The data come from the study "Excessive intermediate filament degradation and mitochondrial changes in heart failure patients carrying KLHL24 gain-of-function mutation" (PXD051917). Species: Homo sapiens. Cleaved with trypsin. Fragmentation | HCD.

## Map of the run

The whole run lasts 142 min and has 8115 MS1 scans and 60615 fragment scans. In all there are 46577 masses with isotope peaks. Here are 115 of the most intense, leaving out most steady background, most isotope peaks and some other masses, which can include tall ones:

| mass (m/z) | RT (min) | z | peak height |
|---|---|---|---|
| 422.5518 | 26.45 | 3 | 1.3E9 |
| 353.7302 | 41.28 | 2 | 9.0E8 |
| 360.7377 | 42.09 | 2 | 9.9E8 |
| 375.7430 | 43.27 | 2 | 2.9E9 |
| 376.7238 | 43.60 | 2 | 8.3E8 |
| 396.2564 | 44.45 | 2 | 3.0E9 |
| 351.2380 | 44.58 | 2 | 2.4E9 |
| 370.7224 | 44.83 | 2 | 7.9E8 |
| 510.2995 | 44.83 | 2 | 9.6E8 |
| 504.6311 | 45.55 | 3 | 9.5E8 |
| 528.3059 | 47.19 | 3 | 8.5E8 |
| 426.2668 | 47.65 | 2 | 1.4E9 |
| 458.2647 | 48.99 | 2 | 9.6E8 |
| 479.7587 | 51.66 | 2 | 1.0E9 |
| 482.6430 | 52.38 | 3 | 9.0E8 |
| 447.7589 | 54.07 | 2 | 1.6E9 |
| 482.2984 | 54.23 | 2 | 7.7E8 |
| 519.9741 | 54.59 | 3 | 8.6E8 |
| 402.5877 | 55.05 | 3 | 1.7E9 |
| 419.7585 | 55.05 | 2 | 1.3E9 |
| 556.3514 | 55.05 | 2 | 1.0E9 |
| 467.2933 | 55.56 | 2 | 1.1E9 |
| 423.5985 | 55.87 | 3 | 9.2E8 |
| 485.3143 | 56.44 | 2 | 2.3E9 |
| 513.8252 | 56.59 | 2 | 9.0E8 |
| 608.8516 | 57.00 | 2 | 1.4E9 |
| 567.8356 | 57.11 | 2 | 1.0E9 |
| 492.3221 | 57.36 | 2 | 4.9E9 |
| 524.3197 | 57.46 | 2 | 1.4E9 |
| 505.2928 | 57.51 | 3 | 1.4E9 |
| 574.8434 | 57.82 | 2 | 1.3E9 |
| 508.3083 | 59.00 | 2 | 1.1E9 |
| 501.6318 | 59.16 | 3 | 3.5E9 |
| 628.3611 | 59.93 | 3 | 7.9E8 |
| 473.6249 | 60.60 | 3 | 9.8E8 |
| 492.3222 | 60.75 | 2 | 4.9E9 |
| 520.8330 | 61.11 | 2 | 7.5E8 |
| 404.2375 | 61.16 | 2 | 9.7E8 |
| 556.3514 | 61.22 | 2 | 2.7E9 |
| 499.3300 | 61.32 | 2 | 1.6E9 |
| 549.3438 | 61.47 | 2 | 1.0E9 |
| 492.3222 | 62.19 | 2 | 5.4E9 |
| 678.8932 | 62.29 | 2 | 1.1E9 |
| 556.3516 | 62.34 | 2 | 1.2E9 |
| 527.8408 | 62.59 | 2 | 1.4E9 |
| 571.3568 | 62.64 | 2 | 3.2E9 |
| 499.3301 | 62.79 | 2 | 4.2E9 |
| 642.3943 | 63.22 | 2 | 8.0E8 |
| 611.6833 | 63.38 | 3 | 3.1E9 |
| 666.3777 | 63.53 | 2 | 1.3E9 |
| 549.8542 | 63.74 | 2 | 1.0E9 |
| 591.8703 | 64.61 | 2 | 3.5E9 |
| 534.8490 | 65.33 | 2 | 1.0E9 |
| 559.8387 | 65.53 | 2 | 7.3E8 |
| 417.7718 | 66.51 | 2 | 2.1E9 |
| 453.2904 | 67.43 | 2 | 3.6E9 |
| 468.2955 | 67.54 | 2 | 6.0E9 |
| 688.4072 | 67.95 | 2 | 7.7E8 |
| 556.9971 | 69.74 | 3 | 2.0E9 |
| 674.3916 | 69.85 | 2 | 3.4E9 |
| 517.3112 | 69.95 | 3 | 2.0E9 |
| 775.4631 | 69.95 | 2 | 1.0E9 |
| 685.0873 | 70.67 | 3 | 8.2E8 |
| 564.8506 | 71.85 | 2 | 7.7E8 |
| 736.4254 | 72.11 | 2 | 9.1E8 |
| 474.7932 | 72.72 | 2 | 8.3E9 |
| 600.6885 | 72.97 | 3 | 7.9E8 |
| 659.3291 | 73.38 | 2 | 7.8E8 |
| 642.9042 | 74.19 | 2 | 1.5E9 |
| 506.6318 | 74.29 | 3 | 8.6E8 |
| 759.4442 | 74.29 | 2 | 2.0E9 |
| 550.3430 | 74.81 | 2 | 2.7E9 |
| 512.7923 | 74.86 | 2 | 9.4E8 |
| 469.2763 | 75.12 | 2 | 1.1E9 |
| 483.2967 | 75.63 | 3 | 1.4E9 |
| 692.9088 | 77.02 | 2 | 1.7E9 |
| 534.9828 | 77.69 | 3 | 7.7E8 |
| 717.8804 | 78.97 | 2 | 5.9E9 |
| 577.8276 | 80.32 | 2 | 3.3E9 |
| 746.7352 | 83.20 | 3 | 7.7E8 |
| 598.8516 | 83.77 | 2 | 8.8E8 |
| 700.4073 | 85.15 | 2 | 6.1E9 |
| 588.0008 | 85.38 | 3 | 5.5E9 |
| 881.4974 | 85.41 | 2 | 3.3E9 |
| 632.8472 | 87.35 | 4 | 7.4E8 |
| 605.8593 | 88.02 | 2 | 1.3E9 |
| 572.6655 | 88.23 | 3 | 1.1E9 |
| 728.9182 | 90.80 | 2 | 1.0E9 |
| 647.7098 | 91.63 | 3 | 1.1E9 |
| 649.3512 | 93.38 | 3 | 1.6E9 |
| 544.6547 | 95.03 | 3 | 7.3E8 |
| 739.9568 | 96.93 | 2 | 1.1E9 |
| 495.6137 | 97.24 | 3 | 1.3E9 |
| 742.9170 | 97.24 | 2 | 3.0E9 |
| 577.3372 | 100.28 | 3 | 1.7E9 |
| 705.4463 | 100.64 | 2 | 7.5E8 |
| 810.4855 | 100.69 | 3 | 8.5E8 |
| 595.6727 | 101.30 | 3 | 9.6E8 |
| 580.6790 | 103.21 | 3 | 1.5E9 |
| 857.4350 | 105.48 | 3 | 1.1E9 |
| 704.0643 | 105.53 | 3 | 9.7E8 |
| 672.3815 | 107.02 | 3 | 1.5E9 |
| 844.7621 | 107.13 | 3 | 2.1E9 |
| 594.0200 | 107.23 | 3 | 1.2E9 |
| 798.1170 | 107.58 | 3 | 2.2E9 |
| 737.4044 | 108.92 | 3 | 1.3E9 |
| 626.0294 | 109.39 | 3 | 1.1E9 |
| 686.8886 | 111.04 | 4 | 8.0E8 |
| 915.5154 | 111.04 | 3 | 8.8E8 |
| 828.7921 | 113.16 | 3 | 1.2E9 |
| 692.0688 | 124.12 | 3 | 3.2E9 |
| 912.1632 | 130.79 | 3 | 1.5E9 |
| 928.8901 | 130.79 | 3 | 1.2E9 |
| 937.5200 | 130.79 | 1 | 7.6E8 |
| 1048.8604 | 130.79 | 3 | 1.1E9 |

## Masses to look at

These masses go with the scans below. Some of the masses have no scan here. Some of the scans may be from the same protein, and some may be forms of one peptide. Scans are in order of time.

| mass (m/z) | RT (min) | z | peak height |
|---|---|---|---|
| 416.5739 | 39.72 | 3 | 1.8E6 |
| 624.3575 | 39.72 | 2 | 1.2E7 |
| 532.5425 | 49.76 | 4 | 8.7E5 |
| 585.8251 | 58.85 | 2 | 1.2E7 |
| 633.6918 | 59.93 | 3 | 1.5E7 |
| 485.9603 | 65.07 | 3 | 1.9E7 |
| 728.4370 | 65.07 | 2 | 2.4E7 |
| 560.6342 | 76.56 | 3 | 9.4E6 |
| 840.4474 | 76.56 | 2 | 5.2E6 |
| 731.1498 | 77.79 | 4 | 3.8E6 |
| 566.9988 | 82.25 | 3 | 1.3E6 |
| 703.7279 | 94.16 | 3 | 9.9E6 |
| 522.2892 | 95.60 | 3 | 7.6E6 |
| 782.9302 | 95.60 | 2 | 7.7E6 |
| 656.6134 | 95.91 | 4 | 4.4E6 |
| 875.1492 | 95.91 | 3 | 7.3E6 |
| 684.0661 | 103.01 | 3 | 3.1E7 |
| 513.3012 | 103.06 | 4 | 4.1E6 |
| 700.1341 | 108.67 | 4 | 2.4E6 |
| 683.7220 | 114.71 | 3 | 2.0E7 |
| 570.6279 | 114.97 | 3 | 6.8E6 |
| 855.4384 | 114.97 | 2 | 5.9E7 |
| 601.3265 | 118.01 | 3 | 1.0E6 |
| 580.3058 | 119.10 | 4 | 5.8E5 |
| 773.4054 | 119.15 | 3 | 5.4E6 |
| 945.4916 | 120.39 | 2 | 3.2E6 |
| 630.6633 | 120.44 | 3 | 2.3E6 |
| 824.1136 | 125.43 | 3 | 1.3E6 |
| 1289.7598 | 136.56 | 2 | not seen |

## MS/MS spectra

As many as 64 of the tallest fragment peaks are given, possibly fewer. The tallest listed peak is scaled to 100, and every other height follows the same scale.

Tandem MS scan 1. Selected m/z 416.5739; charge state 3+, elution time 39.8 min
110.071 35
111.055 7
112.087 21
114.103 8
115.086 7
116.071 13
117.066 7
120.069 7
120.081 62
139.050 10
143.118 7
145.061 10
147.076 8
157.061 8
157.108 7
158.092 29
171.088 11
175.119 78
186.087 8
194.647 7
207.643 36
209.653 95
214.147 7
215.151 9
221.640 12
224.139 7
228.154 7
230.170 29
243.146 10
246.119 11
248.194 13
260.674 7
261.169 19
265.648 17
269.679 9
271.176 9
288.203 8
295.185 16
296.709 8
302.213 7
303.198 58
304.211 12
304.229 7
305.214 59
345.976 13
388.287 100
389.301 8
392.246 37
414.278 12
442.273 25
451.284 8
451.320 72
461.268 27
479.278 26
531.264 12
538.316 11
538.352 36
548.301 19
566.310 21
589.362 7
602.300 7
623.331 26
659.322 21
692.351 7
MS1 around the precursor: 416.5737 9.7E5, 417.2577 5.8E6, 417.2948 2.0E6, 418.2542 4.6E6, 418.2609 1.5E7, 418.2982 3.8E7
Match: [+304.2071]-SSSGSSK[+304.2071]
Chance of being right: 98%
Protein: Endoplasmic reticulum membrane protein complex subunit 7 (EMC7, Q9NPA0) (or a close relative)
Annotated peaks:
| m/z | ion |
|---|---|
| 451.32 | y1 |
| 305.21 | intact tag |
| 392.25 | b1 |
| 538.35 | y2 |
| 461.27 | b2-H2O |
| 623.33 | b4 |
| 479.28 | b2 |
| 566.31 | b3 |
| 548.30 | b3-H2O |
| 261.17 | y2-NH3^2 |
| 538.32 | a3 |
| 269.68 | y2^2 |
| 451.28 | a2 |
| 260.67 | y2-H2O^2 |
| 692.35 | b5-H2O |

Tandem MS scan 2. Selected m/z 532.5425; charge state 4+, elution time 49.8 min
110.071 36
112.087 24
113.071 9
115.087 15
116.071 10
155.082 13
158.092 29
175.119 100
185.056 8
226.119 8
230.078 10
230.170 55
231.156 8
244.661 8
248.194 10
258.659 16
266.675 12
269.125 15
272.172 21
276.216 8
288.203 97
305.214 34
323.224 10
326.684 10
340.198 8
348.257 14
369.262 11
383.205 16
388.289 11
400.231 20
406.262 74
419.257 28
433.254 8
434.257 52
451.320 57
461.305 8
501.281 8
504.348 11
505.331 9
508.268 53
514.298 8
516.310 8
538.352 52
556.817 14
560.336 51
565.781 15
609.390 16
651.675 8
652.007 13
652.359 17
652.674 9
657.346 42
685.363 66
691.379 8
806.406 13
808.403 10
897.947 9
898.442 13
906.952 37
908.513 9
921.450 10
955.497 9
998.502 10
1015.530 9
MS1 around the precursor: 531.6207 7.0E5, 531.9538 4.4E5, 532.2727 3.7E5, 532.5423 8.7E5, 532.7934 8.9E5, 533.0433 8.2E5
Match: [+304.2071]-K[+304.2071]MEDSSRPSTPQR
Chance of being right: 99%
Protein: Leiomodin-2 (LMOD2, Q6P5Q4)
Annotated peaks:
| m/z | ion |
|---|---|
| 175.12 | y1 |
| 685.36 | y6 |
| 508.27 | y9^2 |
| 305.21 | intact tag |
| 158.09 | y1-NH3 |
| 112.09 | R-NH3 immonium |
| 400.23 | y3 |
| 383.21 | y3-NH3 |
| 565.78 | y10^2 |
| 556.82 | b4^2 |
| 369.26 | b1^2 |
| 998.50 | y9-NH3 |
| 1015.53 | y9 |
| 501.28 | y4 |

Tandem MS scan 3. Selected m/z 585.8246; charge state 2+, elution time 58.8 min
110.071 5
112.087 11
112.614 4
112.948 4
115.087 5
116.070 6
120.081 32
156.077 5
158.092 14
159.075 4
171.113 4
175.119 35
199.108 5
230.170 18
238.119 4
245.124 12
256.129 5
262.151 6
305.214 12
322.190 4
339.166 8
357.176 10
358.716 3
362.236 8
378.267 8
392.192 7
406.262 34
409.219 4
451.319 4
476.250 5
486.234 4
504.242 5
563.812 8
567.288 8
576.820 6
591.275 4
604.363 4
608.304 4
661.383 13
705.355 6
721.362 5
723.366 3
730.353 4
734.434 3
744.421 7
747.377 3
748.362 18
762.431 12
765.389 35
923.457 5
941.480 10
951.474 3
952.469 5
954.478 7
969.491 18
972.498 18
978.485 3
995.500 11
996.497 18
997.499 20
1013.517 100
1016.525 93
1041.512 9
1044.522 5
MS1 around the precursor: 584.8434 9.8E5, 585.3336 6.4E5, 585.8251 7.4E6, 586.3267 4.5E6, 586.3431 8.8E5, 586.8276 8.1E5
Match: [+304.2071]-TPTGTFSR
Chance of being right: 99%
Protein: Leiomodin-2 (LMOD2, Q6P5Q4)
Annotated peaks:
| m/z | ion |
|---|---|
| 175.12 | y1 |
| 765.39 | y7 |
| 406.26 | b1 |
| 120.08 | F immonium |
| 748.36 | y7-NH3 |
| 158.09 | y1-NH3 |
| 661.38 | b4 |
| 245.12 | y2-NH3 |
| 305.21 | intact tag |
| 762.43 | b5 |
| 112.09 | R-NH3 immonium |
| 357.18 | int. PTGT |
| 378.27 | a1 |
| 567.29 | y5 |
| 392.19 | y3-NH3 |
| 744.42 | b5-H2O |
| 576.82 | prec-H2O^2 |
| 262.15 | y2 |
| 256.13 | int. PTG |
| 504.24 | int. PTGTF |
| 238.12 | int. PTG-H2O |
| 409.22 | y3 |
| 604.36 | b3 |
| 591.28 | int. PTGTFS |
| 734.43 | a5 |
| 747.38 | y7-H2O |

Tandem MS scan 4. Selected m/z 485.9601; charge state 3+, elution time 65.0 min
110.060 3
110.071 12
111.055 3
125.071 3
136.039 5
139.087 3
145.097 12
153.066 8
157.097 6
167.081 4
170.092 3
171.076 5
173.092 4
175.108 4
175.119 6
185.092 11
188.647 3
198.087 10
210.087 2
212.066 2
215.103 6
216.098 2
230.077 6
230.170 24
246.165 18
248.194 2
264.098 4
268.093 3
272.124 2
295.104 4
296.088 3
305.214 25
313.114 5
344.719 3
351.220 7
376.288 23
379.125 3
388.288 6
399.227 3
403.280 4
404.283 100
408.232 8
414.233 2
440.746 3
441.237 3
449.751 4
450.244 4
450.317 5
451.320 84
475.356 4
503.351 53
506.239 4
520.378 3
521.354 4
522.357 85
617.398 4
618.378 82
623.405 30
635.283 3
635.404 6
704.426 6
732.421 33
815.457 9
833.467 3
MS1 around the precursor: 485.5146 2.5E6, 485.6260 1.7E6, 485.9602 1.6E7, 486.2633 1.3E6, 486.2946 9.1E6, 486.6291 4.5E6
Match: [+304.2071]-VVDNTTAK[+304.2071]
Chance of being right: 99%
Protein: Ras-related protein Rab-1B (RAB1B, Q9H0U4) (or a close relative)
Annotated peaks:
| m/z | ion |
|---|---|
| 404.28 | b1 |
| 522.36 | y2 |
| 451.32 | y1 |
| 618.38 | b3 |
| 503.35 | b2 |
| 732.42 | b4 |
| 623.41 | y3 |
| 305.21 | intact tag |
| 376.29 | a1 |
| 145.10 | int. TA-CO |
| 198.09 | int. NT-H2O |
| 815.46 | b5-H2O |
| 704.43 | a4 |
| 215.10 | int. VD |
| 230.08 | int. DN |
| 173.09 | int. TA |
| 475.36 | a2 |
| 833.47 | b5 |
| 216.10 | int. NT |

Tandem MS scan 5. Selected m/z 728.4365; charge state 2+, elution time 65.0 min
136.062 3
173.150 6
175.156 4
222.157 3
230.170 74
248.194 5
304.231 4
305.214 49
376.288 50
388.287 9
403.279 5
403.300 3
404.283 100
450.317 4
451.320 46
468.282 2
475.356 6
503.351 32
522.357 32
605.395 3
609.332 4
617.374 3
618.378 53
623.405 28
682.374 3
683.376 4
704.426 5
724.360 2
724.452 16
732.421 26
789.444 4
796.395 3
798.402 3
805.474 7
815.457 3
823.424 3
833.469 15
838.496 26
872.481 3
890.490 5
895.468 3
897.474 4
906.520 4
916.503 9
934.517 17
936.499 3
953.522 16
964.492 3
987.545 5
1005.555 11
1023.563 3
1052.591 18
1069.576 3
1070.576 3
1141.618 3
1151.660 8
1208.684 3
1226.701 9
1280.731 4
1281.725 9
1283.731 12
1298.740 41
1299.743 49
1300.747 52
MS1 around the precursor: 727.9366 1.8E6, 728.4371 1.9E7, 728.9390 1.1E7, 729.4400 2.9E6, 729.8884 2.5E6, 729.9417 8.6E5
Same neutral mass as scan 4, at another charge and at about the same time. Recurring here: that scan's b1, b2, b3, b4, b5, y1, y2 and y3.
Match: [+304.2071]-VVDNTTAK[+304.2071]
Chance of being right: 99%
Protein: Ras-related protein Rab-1B (RAB1B, Q9H0U4) (or a close relative)
Annotated peaks:
| m/z | ion |
|---|---|
| 404.28 | b1 |
| 618.38 | b3 |
| 376.29 | a1 |
| 305.21 | intact tag |
| 451.32 | y1 |
| 503.35 | b2 |
| 522.36 | y2 |
| 623.41 | y3 |
| 732.42 | b4 |
| 838.50 | y5 |
| 1052.59 | y7 |
| 934.52 | b6 |
| 724.45 | y4 |
| 953.52 | y6 |
| 833.47 | b5 |
| 1005.56 | b7 |
| 916.50 | b6-H2O |
| 805.47 | a5 |
| 475.36 | a2 |
| 704.43 | a4 |
| 987.55 | b7-H2O |
| 906.52 | a6 |
| 936.50 | y6-NH3 |
| 815.46 | b5-H2O |
| 605.40 | y3-H2O |

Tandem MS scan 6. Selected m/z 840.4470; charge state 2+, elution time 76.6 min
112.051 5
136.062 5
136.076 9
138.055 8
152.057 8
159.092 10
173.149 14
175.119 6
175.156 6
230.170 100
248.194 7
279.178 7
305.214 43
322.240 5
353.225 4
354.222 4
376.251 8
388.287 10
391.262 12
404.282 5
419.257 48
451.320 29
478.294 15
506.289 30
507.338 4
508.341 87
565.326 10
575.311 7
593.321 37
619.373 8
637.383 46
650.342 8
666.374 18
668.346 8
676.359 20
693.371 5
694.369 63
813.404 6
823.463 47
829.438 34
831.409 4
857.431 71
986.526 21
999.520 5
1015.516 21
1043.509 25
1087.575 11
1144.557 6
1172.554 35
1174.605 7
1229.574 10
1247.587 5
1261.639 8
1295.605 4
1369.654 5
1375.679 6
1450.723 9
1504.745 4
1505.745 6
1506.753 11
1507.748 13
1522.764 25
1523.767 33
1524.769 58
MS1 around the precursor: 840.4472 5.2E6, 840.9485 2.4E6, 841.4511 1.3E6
Match: [+304.2071]-NSSTYWEGK[+304.2071]
Chance of being right: 99%
Protein: Threonine--tRNA ligase 1, cytoplasmic (TARS1, P26639)
Annotated peaks:
| m/z | ion |
|---|---|
| 508.34 | y2 |
| 857.43 | b5 |
| 694.37 | b4 |
| 419.26 | b1 |
| 823.46 | y4 |
| 637.38 | y3 |
| 305.21 | intact tag |
| 593.32 | b3 |
| 1172.55 | b7 |
| 829.44 | a5 |
| 506.29 | b2 |
| 451.32 | y1 |
| 1043.51 | b6 |
| 1015.52 | a6 |
| 986.53 | y5 |
| 676.36 | b4-H2O |
| 666.37 | a4 |
| 478.29 | a2 |
| 391.26 | a1 |
| 1087.58 | y6 |
| 565.33 | a3 |
| 159.09 | W immonium |
| 1229.57 | b8 |
| 136.08 | Y immonium |
| 619.37 | y3-H2O |
| 1261.64 | y8 |
| 1174.61 | y7 |
| 575.31 | b3-H2O |
| 1144.56 | a7 |

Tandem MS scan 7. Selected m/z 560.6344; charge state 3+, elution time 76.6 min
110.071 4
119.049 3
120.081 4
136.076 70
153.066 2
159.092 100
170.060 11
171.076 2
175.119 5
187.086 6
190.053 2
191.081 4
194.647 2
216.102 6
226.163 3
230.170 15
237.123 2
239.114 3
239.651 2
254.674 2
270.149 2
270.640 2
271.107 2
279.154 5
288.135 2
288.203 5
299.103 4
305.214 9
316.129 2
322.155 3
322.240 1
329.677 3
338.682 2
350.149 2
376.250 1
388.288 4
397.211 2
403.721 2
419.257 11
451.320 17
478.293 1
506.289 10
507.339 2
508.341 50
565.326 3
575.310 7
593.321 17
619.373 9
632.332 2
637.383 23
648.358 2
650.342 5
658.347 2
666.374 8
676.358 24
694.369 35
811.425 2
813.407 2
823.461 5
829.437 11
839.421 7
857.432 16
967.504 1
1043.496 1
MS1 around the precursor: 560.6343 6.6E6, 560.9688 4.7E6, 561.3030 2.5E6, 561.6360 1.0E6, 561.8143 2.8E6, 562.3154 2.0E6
The same neutral mass as scan 6, in a different charge state and at about the same time. The peaks in common include scan 6's b2, b3, b4, b5, y1, y2, y3 and y4.
Match: [+304.2071]-NSSTYWEGK[+304.2071]
Chance of being right: 99%
Protein: Threonine--tRNA ligase 1, cytoplasmic (TARS1, P26639)
Annotated peaks:
| m/z | ion |
|---|---|
| 159.09 | W immonium |
| 136.08 | Y immonium |
| 508.34 | y2 |
| 694.37 | b4 |
| 676.36 | b4-H2O |
| 637.38 | y3 |
| 593.32 | b3 |
| 451.32 | y1 |
| 857.43 | b5 |
| 829.44 | a5 |
| 419.26 | b1 |
| 506.29 | b2 |
| 305.21 | intact tag |
| 619.37 | y3-H2O |
| 666.37 | a4 |
| 575.31 | b3-H2O |
| 839.42 | b5-H2O |
| 823.46 | y4 |
| 565.33 | a3 |
| 322.16 | int. YW-CO |
| 226.16 | y1^2 |
| 316.13 | int. WE |
| 288.14 | int. WE-CO |
| 254.67 | y2^2 |
| 350.15 | int. YW |
| 403.72 | y4-NH3^2 |
| 478.29 | a2 |

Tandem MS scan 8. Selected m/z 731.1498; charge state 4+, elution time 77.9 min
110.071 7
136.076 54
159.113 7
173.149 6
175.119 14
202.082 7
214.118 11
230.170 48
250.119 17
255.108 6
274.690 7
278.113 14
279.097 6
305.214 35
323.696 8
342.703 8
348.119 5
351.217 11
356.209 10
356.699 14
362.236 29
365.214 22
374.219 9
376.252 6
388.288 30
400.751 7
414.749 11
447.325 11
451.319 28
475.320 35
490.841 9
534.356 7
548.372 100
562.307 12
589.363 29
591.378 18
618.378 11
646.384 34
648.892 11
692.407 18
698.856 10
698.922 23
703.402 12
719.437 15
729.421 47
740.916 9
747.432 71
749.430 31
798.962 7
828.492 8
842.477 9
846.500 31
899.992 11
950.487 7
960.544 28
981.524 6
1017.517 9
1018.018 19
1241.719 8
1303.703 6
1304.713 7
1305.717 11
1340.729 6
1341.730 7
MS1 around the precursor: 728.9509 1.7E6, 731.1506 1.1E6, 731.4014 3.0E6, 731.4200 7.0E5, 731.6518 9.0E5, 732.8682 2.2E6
Match: [+304.2071]-GINGTVNYDSVNSDNSK[+304.2071]PK[+304.2071]
Chance of being right: 99%
Protein: Leiomodin-2 (LMOD2, Q6P5Q4)
Annotated peaks:
| m/z | ion |
|---|---|
| 548.37 | y2 |
| 747.43 | b5 |
| 136.08 | Y immonium |
| 729.42 | b5-H2O |
| 305.21 | intact tag |
| 475.32 | b2 |
| 646.38 | b4 |
| 749.43 | y8^2 |
| 846.50 | b6 |
| 362.24 | b1 |
| 589.36 | b3 |
| 960.54 | b7 |
| 451.32 | y1 |
| 591.38 | y5^2 |
| 692.41 | y7^2 |
| 250.12 | int. NY-CO |
| 719.44 | a5 |
| 278.11 | int. NY |
| 447.33 | a2 |
| 899.99 | y11^2 |
| 214.12 | int. VN |
| 648.89 | y6^2 |
| 842.48 | y10^2 |
| 490.84 | y3^2 |
| 740.92 | y8-NH3^2 |
| 828.49 | b6-H2O |
| 274.69 | y2^2 |
| 798.96 | y9^2 |
| 202.08 | int. NS |
| 534.36 | y4^2 |
| 279.10 | int. YD |
| 981.52 | y12^2 |

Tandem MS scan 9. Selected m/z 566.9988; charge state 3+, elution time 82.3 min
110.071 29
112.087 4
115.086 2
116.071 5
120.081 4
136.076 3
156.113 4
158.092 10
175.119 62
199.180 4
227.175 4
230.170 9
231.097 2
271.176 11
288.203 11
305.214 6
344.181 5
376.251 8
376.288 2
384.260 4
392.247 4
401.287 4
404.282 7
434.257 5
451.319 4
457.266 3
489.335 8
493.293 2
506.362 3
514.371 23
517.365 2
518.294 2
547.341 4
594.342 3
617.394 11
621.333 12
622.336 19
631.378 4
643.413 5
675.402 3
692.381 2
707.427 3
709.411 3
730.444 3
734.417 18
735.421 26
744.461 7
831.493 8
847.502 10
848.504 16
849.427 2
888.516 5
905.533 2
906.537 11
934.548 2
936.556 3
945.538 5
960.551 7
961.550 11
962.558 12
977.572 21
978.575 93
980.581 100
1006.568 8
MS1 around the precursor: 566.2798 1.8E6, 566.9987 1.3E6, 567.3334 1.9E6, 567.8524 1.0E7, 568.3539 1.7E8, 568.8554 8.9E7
Match: [+304.2071]-ALQHNTVLTELR
Chance of being right: 99%
Protein: Leiomodin-2 (LMOD2, Q6P5Q4)
Annotated peaks:
| m/z | ion |
|---|---|
| 175.12 | y1 |
| 110.07 | H immonium |
| 271.18 | y2-NH3 |
| 617.39 | b3 |
| 288.20 | y2 |
| 158.09 | y1-NH3 |
| 376.25 | b1 |
| 831.49 | y7 |
| 489.34 | b2 |
| 305.21 | intact tag |
| 344.18 | int. LTE |
| 945.54 | y8 |
| 112.09 | R-NH3 immonium |
| 631.38 | y5 |
| 730.44 | y6 |
| 457.27 | int. LTEL |
| 518.29 | y4 |

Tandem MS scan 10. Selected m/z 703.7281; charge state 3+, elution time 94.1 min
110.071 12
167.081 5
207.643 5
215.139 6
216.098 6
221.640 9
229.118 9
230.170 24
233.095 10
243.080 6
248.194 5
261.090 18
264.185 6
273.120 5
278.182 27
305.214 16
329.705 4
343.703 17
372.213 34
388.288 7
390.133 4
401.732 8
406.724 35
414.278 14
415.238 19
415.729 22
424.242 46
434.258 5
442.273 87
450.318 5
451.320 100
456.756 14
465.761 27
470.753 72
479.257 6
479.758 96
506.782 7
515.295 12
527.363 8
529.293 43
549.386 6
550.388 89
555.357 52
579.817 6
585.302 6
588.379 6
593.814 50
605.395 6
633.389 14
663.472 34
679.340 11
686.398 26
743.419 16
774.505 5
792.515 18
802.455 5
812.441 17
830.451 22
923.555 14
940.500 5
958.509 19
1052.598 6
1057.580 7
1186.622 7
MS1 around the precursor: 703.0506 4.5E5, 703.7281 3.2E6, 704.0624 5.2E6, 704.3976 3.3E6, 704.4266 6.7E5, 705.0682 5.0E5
Match: [+304.2071]-HIMGSQVEMEIVK[+304.2071]
Chance of being right: 99%
Protein: Leiomodin-2 (LMOD2, Q6P5Q4)
Annotated peaks:
| m/z | ion |
|---|---|
| 451.32 | y1 |
| 479.76 | b6^2 |
| 550.39 | y2 |
| 442.27 | b1 |
| 470.75 | b6-H2O^2 |
| 555.36 | b2 |
| 593.81 | b8^2 |
| 529.29 | b7^2 |
| 406.72 | b5-H2O^2 |
| 372.21 | b4^2 |
| 663.47 | y3 |
| 278.18 | b2^2 |
| 686.40 | b3 |
| 415.73 | b5^2 |
| 830.45 | b5 |
| 958.51 | b6 |
| 792.52 | y4 |
| 261.09 | int. EM |
| 812.44 | b5-H2O |
| 343.70 | b3^2 |
| 743.42 | b4 |
| 305.21 | intact tag |
| 923.56 | y5 |
| 414.28 | a1 |
| 110.07 | H immonium |
| 233.10 | int. EM-CO |
| 221.64 | b1^2 |
| 229.12 | int. VE |
| 527.36 | a2 |
| 1057.58 | b7 |
| 1186.62 | b8 |
| 585.30 | b8-NH3^2 |
| 1052.60 | y6 |
| 243.08 | int. EM-H2O |
| 216.10 | int. SQ |
| 802.46 | a5 |
| 774.51 | y4-H2O |
| 940.50 | b6-H2O |
| 273.12 | int. GSQ |
| 390.13 | int. EME |

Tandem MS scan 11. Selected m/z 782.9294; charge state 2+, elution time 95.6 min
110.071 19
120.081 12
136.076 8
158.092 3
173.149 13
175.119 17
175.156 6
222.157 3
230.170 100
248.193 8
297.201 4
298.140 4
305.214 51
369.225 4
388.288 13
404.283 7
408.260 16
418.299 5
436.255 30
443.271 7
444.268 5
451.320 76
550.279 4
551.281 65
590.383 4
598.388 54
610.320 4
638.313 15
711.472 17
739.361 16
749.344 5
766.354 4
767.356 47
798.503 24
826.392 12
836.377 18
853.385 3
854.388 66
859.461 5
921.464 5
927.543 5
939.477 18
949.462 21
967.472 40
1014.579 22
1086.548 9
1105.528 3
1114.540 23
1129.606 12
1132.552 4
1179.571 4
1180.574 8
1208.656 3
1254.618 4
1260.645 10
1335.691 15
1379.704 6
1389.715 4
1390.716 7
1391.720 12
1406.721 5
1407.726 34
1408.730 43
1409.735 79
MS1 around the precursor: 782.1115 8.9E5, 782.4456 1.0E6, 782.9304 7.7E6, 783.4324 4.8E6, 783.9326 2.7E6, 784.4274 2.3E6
Match: [+304.2071]-MDSESLFK[+304.2071]
Chance of being right: 99%
Protein: Mannose-1-phosphate guanylyltransferase regulatory subunit alpha (GMPPA, Q96IJ6)
Annotated peaks:
| m/z | ion |
|---|---|
| 451.32 | y1 |
| 854.39 | b5 |
| 551.28 | b2 |
| 598.39 | y2 |
| 305.21 | intact tag |
| 767.36 | b4 |
| 967.47 | b6 |
| 436.26 | b1 |
| 798.50 | y4 |
| 1114.54 | b7 |
| 1014.58 | y6 |
| 949.46 | b6-H2O |
| 836.38 | b5-H2O |
| 939.48 | a6 |
| 711.47 | y3 |
| 739.36 | a4 |
| 408.26 | a1 |
| 638.31 | b3 |
| 1129.61 | y7 |
| 826.39 | a5 |
| 120.08 | F immonium |
| 1086.55 | a7 |
| 749.34 | b4-H2O |
| 927.54 | y5 |
| 610.32 | a3 |

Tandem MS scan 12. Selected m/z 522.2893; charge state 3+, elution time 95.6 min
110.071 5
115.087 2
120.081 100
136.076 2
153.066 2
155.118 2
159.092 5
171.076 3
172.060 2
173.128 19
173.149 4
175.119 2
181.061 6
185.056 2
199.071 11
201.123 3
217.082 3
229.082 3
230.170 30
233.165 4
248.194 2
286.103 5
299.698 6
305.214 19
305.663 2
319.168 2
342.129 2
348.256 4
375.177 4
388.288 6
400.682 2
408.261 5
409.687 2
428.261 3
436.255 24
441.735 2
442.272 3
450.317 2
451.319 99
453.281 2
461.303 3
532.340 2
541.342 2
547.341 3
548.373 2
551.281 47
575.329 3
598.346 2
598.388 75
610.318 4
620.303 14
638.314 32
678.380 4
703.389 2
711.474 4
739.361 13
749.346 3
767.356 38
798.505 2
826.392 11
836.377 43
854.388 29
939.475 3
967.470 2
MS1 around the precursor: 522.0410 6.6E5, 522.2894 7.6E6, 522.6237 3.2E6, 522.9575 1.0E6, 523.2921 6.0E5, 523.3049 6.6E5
The same neutral mass as scan 11, in a different charge state and at about the same time. The peaks in common include scan 11's b3, b4, b5, b6, y1, y2, y3 and y4.
Match: [+304.2071]-MDSESLFK[+304.2071]
Chance of being right: 99%
Protein: Mannose-1-phosphate guanylyltransferase regulatory subunit alpha (GMPPA, Q96IJ6)
Annotated peaks:
| m/z | ion |
|---|---|
| 120.08 | F immonium |
| 451.32 | y1 |
| 598.39 | y2 |
| 551.28 | b2 |
| 836.38 | b5-H2O |
| 767.36 | b4 |
| 638.31 | b3 |
| 854.39 | b5 |
| 436.26 | b1 |
| 305.21 | intact tag |
| 173.13 | int. SL-CO |
| 620.30 | b3-H2O |
| 739.36 | a4 |
| 199.07 | int. SE-H2O |
| 826.39 | a5 |
| 299.70 | y2^2 |
| 408.26 | a1 |
| 610.32 | a3 |
| 711.47 | y3 |
| 201.12 | int. SL |
| 939.48 | a6 |
| 217.08 | int. SE |
| 749.35 | b4-H2O |
| 798.51 | y4 |
| 967.47 | b6 |

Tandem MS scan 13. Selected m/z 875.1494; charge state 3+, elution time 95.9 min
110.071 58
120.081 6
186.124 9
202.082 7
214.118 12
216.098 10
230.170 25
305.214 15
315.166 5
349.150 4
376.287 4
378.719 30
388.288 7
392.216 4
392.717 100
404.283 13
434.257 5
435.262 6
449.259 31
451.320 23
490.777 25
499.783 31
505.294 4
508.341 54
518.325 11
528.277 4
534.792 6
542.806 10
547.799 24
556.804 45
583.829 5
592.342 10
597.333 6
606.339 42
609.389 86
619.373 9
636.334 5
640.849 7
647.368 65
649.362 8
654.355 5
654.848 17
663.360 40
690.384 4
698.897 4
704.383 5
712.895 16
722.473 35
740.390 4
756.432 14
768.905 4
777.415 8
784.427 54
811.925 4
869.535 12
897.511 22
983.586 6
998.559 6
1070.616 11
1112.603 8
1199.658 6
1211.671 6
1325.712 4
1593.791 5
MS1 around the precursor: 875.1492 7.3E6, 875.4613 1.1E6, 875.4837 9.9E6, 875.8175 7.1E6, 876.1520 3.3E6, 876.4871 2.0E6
Match: [+304.2071]-VNEHITNVNVESNFITGK[+304.2071]
Chance of being right: 99%
Protein: Leiomodin-2 (LMOD2, Q6P5Q4)
Annotated peaks:
| m/z | ion |
|---|---|
| 392.72 | b4^2 |
| 609.39 | y3 |
| 647.37 | b3 |
| 110.07 | H immonium |
| 784.43 | b4 |
| 508.34 | y2 |
| 556.80 | b7^2 |
| 606.34 | b8^2 |
| 663.36 | b9^2 |
| 722.47 | y4 |
| 499.78 | b6^2 |
| 449.26 | b5^2 |
| 490.78 | b6-H2O^2 |
| 547.80 | b7-H2O^2 |
| 451.32 | y1 |
| 897.51 | b5 |
| 654.85 | b9-NH3^2 |
| 712.90 | b10^2 |
| 305.21 | intact tag |
| 756.43 | a4 |
| 404.28 | b1 |
| 869.54 | y5 |
| 214.12 | int. NV |
| 1070.62 | y7 |
| 518.33 | b2 |
| 216.10 | int. TN |
| 619.37 | a3 |
| 186.12 | int. NV-CO |
| 1112.60 | b7 |
| 777.42 | b11^2 |
| 202.08 | int. SN |
| 998.56 | b6 |
| 1211.67 | b8 |
| 1199.66 | y8 |
| 120.08 | F immonium |
| 597.33 | b8-H2O^2 |
| 983.59 | y6 |
| 704.38 | b10-NH3^2 |
| 654.36 | b9-H2O^2 |
| 315.17 | int. TNV |
| 349.15 | int. SNF |
| 768.91 | b11-NH3^2 |
| 376.29 | a1 |
| 1325.71 | b9 |
| 811.93 | b12-H2O^2 |

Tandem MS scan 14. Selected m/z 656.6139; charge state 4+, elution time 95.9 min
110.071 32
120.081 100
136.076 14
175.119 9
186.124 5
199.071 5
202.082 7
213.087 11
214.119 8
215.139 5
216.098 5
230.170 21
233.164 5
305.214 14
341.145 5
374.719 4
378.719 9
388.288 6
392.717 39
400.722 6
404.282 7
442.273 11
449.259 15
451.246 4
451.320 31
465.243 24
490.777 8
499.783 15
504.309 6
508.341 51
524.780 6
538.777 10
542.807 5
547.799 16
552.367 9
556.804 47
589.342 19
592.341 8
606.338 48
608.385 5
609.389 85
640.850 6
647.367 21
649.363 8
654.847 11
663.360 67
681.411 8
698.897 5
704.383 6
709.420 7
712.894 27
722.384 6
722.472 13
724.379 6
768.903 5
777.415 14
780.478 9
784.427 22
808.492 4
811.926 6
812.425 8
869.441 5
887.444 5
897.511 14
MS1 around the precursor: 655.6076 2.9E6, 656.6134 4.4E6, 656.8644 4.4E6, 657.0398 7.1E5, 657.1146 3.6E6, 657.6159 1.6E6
Same neutral mass as scan 13, in a different charge state and at about the same time. The peaks in common include scan 13's b8^2, b9^2, b10^2, b11^2, y1, y2, y3 and y4.
Match: [+304.2071]-VNEHITNVNVESNFITGK[+304.2071]
Chance of being right: 99%
Protein: Leiomodin-2 (LMOD2, Q6P5Q4)
Annotated peaks:
| m/z | ion |
|---|---|
| 120.08 | F immonium |
| 609.39 | y3 |
| 663.36 | b9^2 |
| 508.34 | y2 |
| 606.34 | b8^2 |
| 556.80 | b7^2 |
| 392.72 | b4^2 |
| 110.07 | H immonium |
| 451.32 | y1 |
| 712.89 | b10^2 |
| 784.43 | b4 |
| 647.37 | b3 |
| 547.80 | b7-H2O^2 |
| 499.78 | b6^2 |
| 449.26 | b5^2 |
| 777.42 | b11^2 |
| 897.51 | b5 |
| 305.21 | intact tag |
| 722.47 | y4 |
| 654.85 | b9-NH3^2 |
| 490.78 | b6-H2O^2 |
| 214.12 | int. NV |
| 812.43 | b12-NH3^2 |
| 202.08 | int. SN |
| 404.28 | b1 |
| 811.93 | b12-H2O^2 |
| 704.38 | b10-NH3^2 |
| 186.12 | int. NV-CO |
| 216.10 | int. TN |
| 869.44 | b13-NH3^2 |
| 768.90 | b11-NH3^2 |
| 215.14 | int. IT |

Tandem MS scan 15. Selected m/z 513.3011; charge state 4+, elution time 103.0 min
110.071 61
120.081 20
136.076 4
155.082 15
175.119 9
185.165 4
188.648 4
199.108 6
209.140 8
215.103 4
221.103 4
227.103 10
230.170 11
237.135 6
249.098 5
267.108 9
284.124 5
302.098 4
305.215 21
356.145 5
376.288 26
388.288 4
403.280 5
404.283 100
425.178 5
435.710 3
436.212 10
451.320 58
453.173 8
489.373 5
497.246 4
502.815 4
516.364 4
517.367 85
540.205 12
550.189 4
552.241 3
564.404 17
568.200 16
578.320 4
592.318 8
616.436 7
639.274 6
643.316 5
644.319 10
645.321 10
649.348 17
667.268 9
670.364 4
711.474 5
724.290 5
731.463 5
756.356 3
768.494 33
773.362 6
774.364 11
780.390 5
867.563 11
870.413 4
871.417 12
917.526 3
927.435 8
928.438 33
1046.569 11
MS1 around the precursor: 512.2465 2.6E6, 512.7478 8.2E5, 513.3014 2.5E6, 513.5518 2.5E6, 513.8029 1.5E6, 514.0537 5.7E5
Match: [+304.2071]-VLVDGEEHVGFLK[+304.2071]
Chance of being right: 99%
Protein: Endoplasmic reticulum membrane protein complex subunit 7 (EMC7, Q9NPA0)
Annotated peaks:
| m/z | ion |
|---|---|
| 404.28 | b1 |
| 517.37 | b2 |
| 110.07 | H immonium |
| 451.32 | y1 |
| 768.49 | y4 |
| 376.29 | a1 |
| 305.22 | intact tag |
| 120.08 | F immonium |
| 564.40 | y2 |
| 1046.57 | b7 |
| 867.56 | y5 |
| 267.11 | int. EH |
| 592.32 | b8^2 |
| 209.14 | int. HV-CO |
| 453.17 | int. GEEH |
| 616.44 | b3 |
| 237.14 | int. HV |
| 489.37 | a2 |
| 249.10 | int. EH-H2O |
| 711.47 | y3 |
| 731.46 | b4 |
| 502.82 | y6^2 |
| 670.36 | b10^2 |
| 215.10 | int. VD |
| 302.10 | int. DGE |
| 917.53 | b6 |

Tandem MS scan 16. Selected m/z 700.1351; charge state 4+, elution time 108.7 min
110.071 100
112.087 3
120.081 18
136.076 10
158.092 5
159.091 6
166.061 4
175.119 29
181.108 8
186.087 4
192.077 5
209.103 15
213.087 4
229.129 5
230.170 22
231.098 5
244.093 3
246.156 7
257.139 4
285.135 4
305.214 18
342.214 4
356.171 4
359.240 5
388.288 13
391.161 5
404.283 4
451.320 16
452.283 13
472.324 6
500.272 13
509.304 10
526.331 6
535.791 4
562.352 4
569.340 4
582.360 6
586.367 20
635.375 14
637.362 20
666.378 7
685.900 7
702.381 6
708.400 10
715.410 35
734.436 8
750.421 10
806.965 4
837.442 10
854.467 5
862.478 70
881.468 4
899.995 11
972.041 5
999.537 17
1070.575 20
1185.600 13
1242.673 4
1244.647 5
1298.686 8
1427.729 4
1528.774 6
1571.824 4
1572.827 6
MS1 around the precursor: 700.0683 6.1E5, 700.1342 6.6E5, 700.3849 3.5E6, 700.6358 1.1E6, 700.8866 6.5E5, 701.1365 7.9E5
Match: [+304.2071]-FGQAEK[+304.2071]TELDAHFENLLAR
Chance of being right: 99%
Protein: Endophilin-B2 (SH3GLB2, Q9NR46)
Annotated peaks:
| m/z | ion |
|---|---|
| 110.07 | H immonium |
| 862.48 | y7 |
| 715.41 | y6 |
| 175.12 | y1 |
| 1070.58 | y9 |
| 586.37 | y5 |
| 637.36 | b3 |
| 305.21 | intact tag |
| 120.08 | F immonium |
| 999.54 | y8 |
| 209.10 | int. AH |
| 635.38 | b6^2 |
| 500.27 | y8^2 |
| 1185.60 | y10 |
| 452.28 | b1 |
| 900.00 | b11^2 |
| 708.40 | b4 |
| 509.30 | b2 |
| 750.42 | b8^2 |
| 837.44 | b5 |
| 181.11 | int. AH-CO |
| 1298.69 | y11 |
| 734.44 | int. AEK[+304.2071]T |
| 685.90 | b7^2 |
| 246.16 | y2 |
| 1528.77 | y13 |
| 472.32 | y4 |
| 359.24 | y3 |
| 391.16 | int. FEN |
| 231.10 | int. TE |
| 972.04 | y14-H2O^2 |
| 229.13 | y2-NH3 |
| 158.09 | y1-NH3 |
| 285.14 | int. HF |
| 257.14 | int. HF-CO |
| 569.34 | y5-NH3 |
| 562.35 | int. EK[+304.2071] |
| 1427.73 | y12 |
| 535.79 | y9^2 |
| 356.17 | int. AHF |
| 186.09 | int. GQ |
| 806.97 | b9^2 |
| 342.21 | y3-NH3 |
| 213.09 | int. TE-H2O |
| 112.09 | R-NH3 immonium |
| 244.09 | int. EN |

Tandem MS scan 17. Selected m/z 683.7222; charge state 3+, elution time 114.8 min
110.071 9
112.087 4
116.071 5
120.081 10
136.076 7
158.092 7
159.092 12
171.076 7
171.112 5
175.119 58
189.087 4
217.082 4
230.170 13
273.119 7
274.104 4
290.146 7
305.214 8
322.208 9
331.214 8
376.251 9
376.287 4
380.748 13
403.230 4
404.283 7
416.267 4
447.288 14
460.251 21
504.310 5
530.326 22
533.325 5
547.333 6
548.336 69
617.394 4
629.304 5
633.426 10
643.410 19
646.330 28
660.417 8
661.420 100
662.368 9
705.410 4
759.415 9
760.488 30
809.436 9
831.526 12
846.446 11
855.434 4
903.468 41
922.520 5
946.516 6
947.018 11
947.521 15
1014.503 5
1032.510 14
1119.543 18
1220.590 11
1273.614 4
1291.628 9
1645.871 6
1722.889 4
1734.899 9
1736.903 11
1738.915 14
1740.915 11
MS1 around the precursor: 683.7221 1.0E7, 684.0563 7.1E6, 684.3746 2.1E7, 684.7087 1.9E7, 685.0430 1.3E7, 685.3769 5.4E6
Match: [+304.2071]-VEEFLYEK[+304.2071]LDR
Chance of being right: 99%
Protein: Endophilin-B2 (SH3GLB2, Q9NR46)
Annotated peaks:
| m/z | ion |
|---|---|
| 175.12 | y1 |
| 120.08 | F immonium |
| 809.44 | b4 |
| 662.37 | b3 |
| 305.21 | intact tag |
| 404.28 | b1 |
| 136.08 | Y immonium |
| 158.09 | y1-NH3 |
| 290.15 | y2 |
| 273.12 | y2-NH3 |
| 1645.87 | y10 |
| 533.33 | b2 |
| 922.52 | b5 |
| 112.09 | R-NH3 immonium |
| 376.29 | a1 |
| 403.23 | y3 |
Further peaks fit a co-eluting peptide: [+304.2071]-AATIVATSEGSLWGLDR (3+), giving b2 447.29, y4 460.25, b3 548.34, y5 646.33, b4 661.42, y6 759.42, b5 760.49, b6 831.53, y7 846.45, y8 903.47, y9 1032.51, y10 1119.54, y11 1220.59, y12 1291.63

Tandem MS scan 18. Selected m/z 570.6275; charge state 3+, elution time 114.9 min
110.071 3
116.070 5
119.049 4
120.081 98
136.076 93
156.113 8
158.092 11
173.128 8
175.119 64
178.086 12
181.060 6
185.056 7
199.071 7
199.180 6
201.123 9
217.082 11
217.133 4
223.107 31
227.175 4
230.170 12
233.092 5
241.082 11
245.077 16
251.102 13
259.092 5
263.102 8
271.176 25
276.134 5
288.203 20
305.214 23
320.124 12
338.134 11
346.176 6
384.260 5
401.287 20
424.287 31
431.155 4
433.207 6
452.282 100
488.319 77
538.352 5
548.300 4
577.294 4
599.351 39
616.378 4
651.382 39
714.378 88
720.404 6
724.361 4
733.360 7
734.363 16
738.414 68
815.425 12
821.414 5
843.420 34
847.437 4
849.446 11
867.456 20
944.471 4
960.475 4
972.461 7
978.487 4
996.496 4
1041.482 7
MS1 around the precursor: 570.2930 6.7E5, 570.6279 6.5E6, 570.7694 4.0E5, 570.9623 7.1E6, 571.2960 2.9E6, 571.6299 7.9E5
Match: [+304.2071]-FFDEESYSLLR
Chance of being right: 99%
Protein: Translocon-associated protein subunit delta (SSR4, P51571)
Annotated peaks:
| m/z | ion |
|---|---|
| 452.28 | b1 |
| 120.08 | F immonium |
| 136.08 | Y immonium |
| 714.38 | b3 |
| 488.32 | y4 |
| 738.41 | y6 |
| 175.12 | y1 |
| 599.35 | b2 |
| 651.38 | y5 |
| 843.42 | b4 |
| 424.29 | a1 |
| 223.11 | int. SY-CO |
| 271.18 | y2-NH3 |
| 305.21 | intact tag |
| 867.46 | y7 |
| 401.29 | y3 |
| 288.20 | y2 |
| 245.08 | int. DE |
| 251.10 | int. SY |
| 320.12 | int. SYS-H2O |
| 815.43 | a4 |
| 849.45 | y7-H2O |
| 158.09 | y1-NH3 |
| 217.08 | int. ES |
| 338.13 | int. SYS |
| 241.08 | int. EE-H2O |
| 201.12 | int. SL |
| 263.10 | int. FD |
| 173.13 | int. SL-CO |
| 199.07 | int. ES-H2O |
| 972.46 | b5 |
| 1041.48 | b6-H2O |
| 720.40 | y6-H2O |
| 199.18 | int. LL-CO |
| 233.09 | int. SY-H2O |
| 259.09 | int. EE |
| 384.26 | y3-NH3 |
| 227.18 | int. LL |
| 978.49 | y8-H2O |
| 996.50 | y8 |
| 944.47 | a5 |

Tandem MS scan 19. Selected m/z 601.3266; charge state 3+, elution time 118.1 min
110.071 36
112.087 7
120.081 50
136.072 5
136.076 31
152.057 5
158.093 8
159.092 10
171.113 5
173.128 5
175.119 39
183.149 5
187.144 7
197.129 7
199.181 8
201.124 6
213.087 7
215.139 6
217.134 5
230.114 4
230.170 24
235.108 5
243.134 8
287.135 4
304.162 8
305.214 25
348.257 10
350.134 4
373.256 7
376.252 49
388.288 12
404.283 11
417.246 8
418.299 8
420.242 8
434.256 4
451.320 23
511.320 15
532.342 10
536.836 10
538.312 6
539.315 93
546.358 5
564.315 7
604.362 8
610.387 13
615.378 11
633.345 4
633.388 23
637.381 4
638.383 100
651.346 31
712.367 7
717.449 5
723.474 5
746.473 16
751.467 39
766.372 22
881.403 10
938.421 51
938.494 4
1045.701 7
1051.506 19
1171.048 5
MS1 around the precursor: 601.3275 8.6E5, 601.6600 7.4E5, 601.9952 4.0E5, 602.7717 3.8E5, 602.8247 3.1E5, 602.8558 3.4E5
Match: [+304.2071]-AYVLLGDDSFLER
Chance of being right: 99%
Protein: ER degradation-enhancing alpha-mannosidase-like protein 3 (EDEM3, Q9BZQ6)
Annotated peaks:
| m/z | ion |
|---|---|
| 638.38 | b3 |
| 539.32 | b2 |
| 938.42 | y8 |
| 120.08 | F immonium |
| 376.25 | b1 |
| 751.47 | b4 |
| 175.12 | y1 |
| 136.08 | Y immonium |
| 651.35 | y5 |
| 305.21 | intact tag |
| 766.37 | y6 |
| 1051.51 | y9 |
| 511.32 | a2 |
| 610.39 | a3 |
| 348.26 | a1 |
| 881.40 | y7 |
| 158.09 | y1-NH3 |
| 243.13 | int. LE |
| 304.16 | y2 |
| 417.25 | y3 |
| 564.32 | y4 |
| 112.09 | R-NH3 immonium |
| 215.14 | int. LE-CO |
| 171.11 | int. LG |
| 235.11 | int. SF |
| 723.47 | a4 |
| 350.13 | int. DSF |
| 287.14 | y2-NH3 |

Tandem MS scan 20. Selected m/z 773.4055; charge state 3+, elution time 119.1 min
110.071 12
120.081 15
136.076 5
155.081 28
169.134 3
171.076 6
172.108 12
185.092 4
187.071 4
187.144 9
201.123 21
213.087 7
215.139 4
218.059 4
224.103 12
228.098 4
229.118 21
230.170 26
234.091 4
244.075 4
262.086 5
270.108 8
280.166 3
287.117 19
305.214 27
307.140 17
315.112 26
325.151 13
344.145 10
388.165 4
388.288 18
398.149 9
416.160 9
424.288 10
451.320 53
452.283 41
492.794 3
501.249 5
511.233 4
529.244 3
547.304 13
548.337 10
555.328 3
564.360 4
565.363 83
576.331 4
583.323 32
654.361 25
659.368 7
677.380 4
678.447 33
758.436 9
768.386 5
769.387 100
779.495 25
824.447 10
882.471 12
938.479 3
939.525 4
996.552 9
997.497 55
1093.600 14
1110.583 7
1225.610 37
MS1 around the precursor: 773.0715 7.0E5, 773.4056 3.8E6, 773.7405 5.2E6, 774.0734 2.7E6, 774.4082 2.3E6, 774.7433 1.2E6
Match: [+304.2071]-FMADIDLDPGC[+57.0215]TLNK[+304.2071]
Chance of being right: 99%
Protein: Threonine--tRNA ligase 1, cytoplasmic (TARS1, P26639)
Annotated peaks:
| m/z | ion |
|---|---|
| 769.39 | b4 |
| 565.36 | y2 |
| 997.50 | b6 |
| 451.32 | y1 |
| 452.28 | b1 |
| 1225.61 | b8 |
| 678.45 | y3 |
| 583.32 | b2 |
| 155.08 | int. PG |
| 305.21 | intact tag |
| 315.11 | int. PGC[+57.0215] |
| 654.36 | b3 |
| 779.50 | y4 |
| 201.12 | int. DI-CO |
| 229.12 | int. DI |
| 120.08 | F immonium |
| 1093.60 | y7 |
| 547.30 | y7^2 |
| 882.47 | b5 |
| 548.34 | y2-NH3 |
| 424.29 | a1 |
| 344.15 | int. DID |
| 996.55 | y6 |
| 187.14 | int. TL-CO |
| 416.16 | int. PGC[+57.0215]T |
| 270.11 | int. DPG |
| 1110.58 | b7 |
| 213.09 | int. DP |
| 262.09 | int. C[+57.0215]T |
| 185.09 | int. DP-CO |
| 218.06 | int. GC[+57.0215] |
| 234.09 | int. C[+57.0215]T-CO |
| 187.07 | int. AD |
| 244.08 | int. C[+57.0215]T-H2O |
| 939.53 | y5 |
| 215.14 | int. TL |
| 555.33 | a2 |
| 529.24 | int. PGC[+57.0215]TL |

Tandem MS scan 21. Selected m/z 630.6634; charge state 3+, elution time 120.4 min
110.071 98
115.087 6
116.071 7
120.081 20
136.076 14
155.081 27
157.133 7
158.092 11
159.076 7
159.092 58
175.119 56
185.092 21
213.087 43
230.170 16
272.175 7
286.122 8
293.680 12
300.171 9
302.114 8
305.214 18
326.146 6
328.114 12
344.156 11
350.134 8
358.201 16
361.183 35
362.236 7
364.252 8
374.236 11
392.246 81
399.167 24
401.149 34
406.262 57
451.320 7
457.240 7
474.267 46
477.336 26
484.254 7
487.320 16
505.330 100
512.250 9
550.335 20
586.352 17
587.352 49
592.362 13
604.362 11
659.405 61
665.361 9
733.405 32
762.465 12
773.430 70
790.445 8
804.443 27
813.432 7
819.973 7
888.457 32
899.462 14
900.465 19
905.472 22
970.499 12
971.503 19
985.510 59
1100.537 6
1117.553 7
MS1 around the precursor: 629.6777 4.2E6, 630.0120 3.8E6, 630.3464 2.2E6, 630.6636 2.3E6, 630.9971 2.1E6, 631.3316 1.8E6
Match: [+304.2071]-SLPGMDPDWLIGER
Chance of being right: 99%
Protein: Endophilin-B2 (SH3GLB2, Q9NR46)
Annotated peaks:
| m/z | ion |
|---|---|
| 505.33 | b2 |
| 392.25 | b1 |
| 773.43 | y6 |
| 659.41 | b4 |
| 985.51 | y8 |
| 159.09 | W immonium |
| 175.12 | y1 |
| 587.35 | y5 |
| 474.27 | y4 |
| 213.09 | int. DP |
| 361.18 | y3 |
| 401.15 | int. PGMD |
| 888.46 | y7 |
| 155.08 | int. PG |
| 477.34 | a2 |
| 399.17 | int. PDW |
| 905.47 | b6 |
| 185.09 | int. DP-CO |
| 305.21 | intact tag |
| 487.32 | b2-H2O |
| 328.11 | int. DPD |
| 158.09 | y1-NH3 |
| 344.16 | y3-NH3 |
| 300.17 | int. WL |
| 512.25 | int. PDWL |
| 286.12 | int. PGM |
| 790.45 | b5 |
| 364.25 | a1 |
| 302.11 | int. DW |
| 1117.55 | b8 |
| 457.24 | y4-NH3 |
| 484.25 | y8-H2O^2 |
| 272.18 | int. WL-CO |
| 1100.54 | y9 |

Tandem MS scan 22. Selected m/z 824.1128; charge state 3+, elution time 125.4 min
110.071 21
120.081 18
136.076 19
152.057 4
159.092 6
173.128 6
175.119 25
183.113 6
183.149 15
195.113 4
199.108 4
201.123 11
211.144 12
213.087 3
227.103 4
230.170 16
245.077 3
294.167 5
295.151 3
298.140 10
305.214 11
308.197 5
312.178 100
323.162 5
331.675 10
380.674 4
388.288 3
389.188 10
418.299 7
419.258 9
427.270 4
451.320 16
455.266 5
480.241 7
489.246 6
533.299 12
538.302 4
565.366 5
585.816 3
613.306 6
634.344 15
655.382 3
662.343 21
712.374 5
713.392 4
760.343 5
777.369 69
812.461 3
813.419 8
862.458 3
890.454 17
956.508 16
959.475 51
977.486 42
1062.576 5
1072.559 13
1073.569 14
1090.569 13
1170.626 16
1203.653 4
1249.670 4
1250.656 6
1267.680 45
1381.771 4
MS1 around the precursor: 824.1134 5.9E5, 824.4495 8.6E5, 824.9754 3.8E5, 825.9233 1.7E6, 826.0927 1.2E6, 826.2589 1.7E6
Match: [+304.2071]-NNEDISIIPPLFTVSVDHR
Chance of being right: 99%
Protein: Translocon-associated protein subunit delta (SSR4, P51571)
Annotated peaks:
| m/z | ion |
|---|---|
| 312.18 | y2 |
| 777.37 | b4 |
| 959.48 | b6-H2O |
| 1267.68 | y11 |
| 977.49 | b6 |
| 175.12 | y1 |
| 662.34 | b3 |
| 110.07 | H immonium |
| 120.08 | F immonium |
| 890.45 | b5 |
| 1170.63 | y10 |
| 183.15 | int. IP-CO |
| 634.34 | y11^2 |
| 1073.57 | y9 |
| 1090.57 | b7 |
| 1072.56 | b7-H2O |
| 533.30 | b2 |
| 211.14 | int. IP |
| 201.12 | int. IS |
| 305.21 | intact tag |
| 419.26 | b1 |
| 813.42 | y7 |
| 613.31 | y5 |
| 173.13 | int. IS-CO |
| 1250.66 | y11-NH3 |
| 183.11 | int. IS-H2O |
| 455.27 | int. PPLF |
| 1062.58 | a7 |
| 308.20 | int. IPP |
| 712.37 | y6 |
| 760.34 | b4-NH3 |
| 294.17 | y2-H2O |
| 1249.67 | y11-H2O |
| 195.11 | int. PP |
| 1203.65 | b8 |
| 295.15 | y2-NH3 |
| 862.46 | a5 |
| 585.82 | y10^2 |
| 655.38 | int. PPLFTV |
| 245.08 | int. ED |

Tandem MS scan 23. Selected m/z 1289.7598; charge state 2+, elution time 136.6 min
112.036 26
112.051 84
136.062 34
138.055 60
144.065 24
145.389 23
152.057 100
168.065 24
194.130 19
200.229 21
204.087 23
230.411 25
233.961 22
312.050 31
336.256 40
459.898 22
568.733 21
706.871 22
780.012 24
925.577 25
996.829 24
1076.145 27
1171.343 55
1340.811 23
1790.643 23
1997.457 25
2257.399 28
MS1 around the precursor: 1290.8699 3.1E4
Match: no confident match

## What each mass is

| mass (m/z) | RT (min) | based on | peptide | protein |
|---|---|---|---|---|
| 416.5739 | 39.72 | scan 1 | [+304.2071]-SSSGSSK[+304.2071] | EMC7 (or a close relative) |
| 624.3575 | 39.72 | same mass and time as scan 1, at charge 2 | [+304.2071]-SSSGSSK[+304.2071] | EMC7 (or a close relative) |
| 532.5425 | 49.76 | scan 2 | [+304.2071]-K[+304.2071]MEDSSRPSTPQR | LMOD2 |
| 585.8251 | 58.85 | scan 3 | [+304.2071]-TPTGTFSR | LMOD2 |
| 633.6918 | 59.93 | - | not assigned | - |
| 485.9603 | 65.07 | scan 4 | [+304.2071]-VVDNTTAK[+304.2071] | RAB1B (or a close relative) |
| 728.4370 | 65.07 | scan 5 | [+304.2071]-VVDNTTAK[+304.2071] | RAB1B (or a close relative) |
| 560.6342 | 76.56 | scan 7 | [+304.2071]-NSSTYWEGK[+304.2071] | TARS1 |
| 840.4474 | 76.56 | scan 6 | [+304.2071]-NSSTYWEGK[+304.2071] | TARS1 |
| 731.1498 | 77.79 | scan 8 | [+304.2071]-GINGTVNYDSVNSDNSK[+304.2071]PK[+304.2071] | LMOD2 |
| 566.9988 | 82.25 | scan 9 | [+304.2071]-ALQHNTVLTELR | LMOD2 |
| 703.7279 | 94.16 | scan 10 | [+304.2071]-HIMGSQVEMEIVK[+304.2071] | LMOD2 |
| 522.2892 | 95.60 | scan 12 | [+304.2071]-MDSESLFK[+304.2071] | GMPPA |
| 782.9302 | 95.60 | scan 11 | [+304.2071]-MDSESLFK[+304.2071] | GMPPA |
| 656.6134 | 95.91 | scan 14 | [+304.2071]-VNEHITNVNVESNFITGK[+304.2071] | LMOD2 |
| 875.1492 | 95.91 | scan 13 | [+304.2071]-VNEHITNVNVESNFITGK[+304.2071] | LMOD2 |
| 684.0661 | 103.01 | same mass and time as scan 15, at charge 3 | [+304.2071]-VLVDGEEHVGFLK[+304.2071] | EMC7 |
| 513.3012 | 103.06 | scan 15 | [+304.2071]-VLVDGEEHVGFLK[+304.2071] | EMC7 |
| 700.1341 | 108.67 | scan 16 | [+304.2071]-FGQAEK[+304.2071]TELDAHFENLLAR | SH3GLB2 |
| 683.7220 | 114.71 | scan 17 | [+304.2071]-VEEFLYEK[+304.2071]LDR | SH3GLB2 |
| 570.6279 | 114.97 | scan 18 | [+304.2071]-FFDEESYSLLR | SSR4 |
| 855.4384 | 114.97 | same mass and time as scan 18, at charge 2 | [+304.2071]-FFDEESYSLLR | SSR4 |
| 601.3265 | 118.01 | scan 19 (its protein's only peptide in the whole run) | [+304.2071]-AYVLLGDDSFLER | EDEM3 (rests on one peptide) |
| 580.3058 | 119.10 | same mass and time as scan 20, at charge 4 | [+304.2071]-FMADIDLDPGC[+57.0215]TLNK[+304.2071] | TARS1 |
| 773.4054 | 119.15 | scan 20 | [+304.2071]-FMADIDLDPGC[+57.0215]TLNK[+304.2071] | TARS1 |
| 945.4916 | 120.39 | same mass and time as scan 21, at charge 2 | [+304.2071]-SLPGMDPDWLIGER | SH3GLB2 |
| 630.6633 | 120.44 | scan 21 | [+304.2071]-SLPGMDPDWLIGER | SH3GLB2 |
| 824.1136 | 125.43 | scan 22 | [+304.2071]-NNEDISIIPPLFTVSVDHR | SSR4 |
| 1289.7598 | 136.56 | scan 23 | not assigned | - |

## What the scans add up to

- Scans 1 and 15: 2 peptides of Endoplasmic reticulum membrane protein complex subunit 7 (EMC7, Q9NPA0). These scans cover residues 67-79 and 226-232 of its 242 residues. 1 of the peptides could also come from a close relative.
- Scans 2, 3, 8, 9, 10, 13 and 14: 6 peptides of Leiomodin-2 (LMOD2, Q6P5Q4). These scans cover residues 59-66, 146-164, 266-283, 291-302, 308-320 and 507-519 of its 547 residues.
- Scans 6, 7 and 20: 2 peptides of Threonine--tRNA ligase 1, cytoplasmic (TARS1, P26639). These scans cover residues 280-288 and 646-660 of its 723 residues.
- Scans 16, 17 and 21: 3 peptides of Endophilin-B2 (SH3GLB2, Q9NR46). These scans cover residues 27-45, 72-82 and 366-379 of its 395 residues.
- Scans 18 and 22: 2 peptides of Translocon-associated protein subunit delta (SSR4, P51571). These scans cover residues 106-116 and 121-139 of its 173 residues.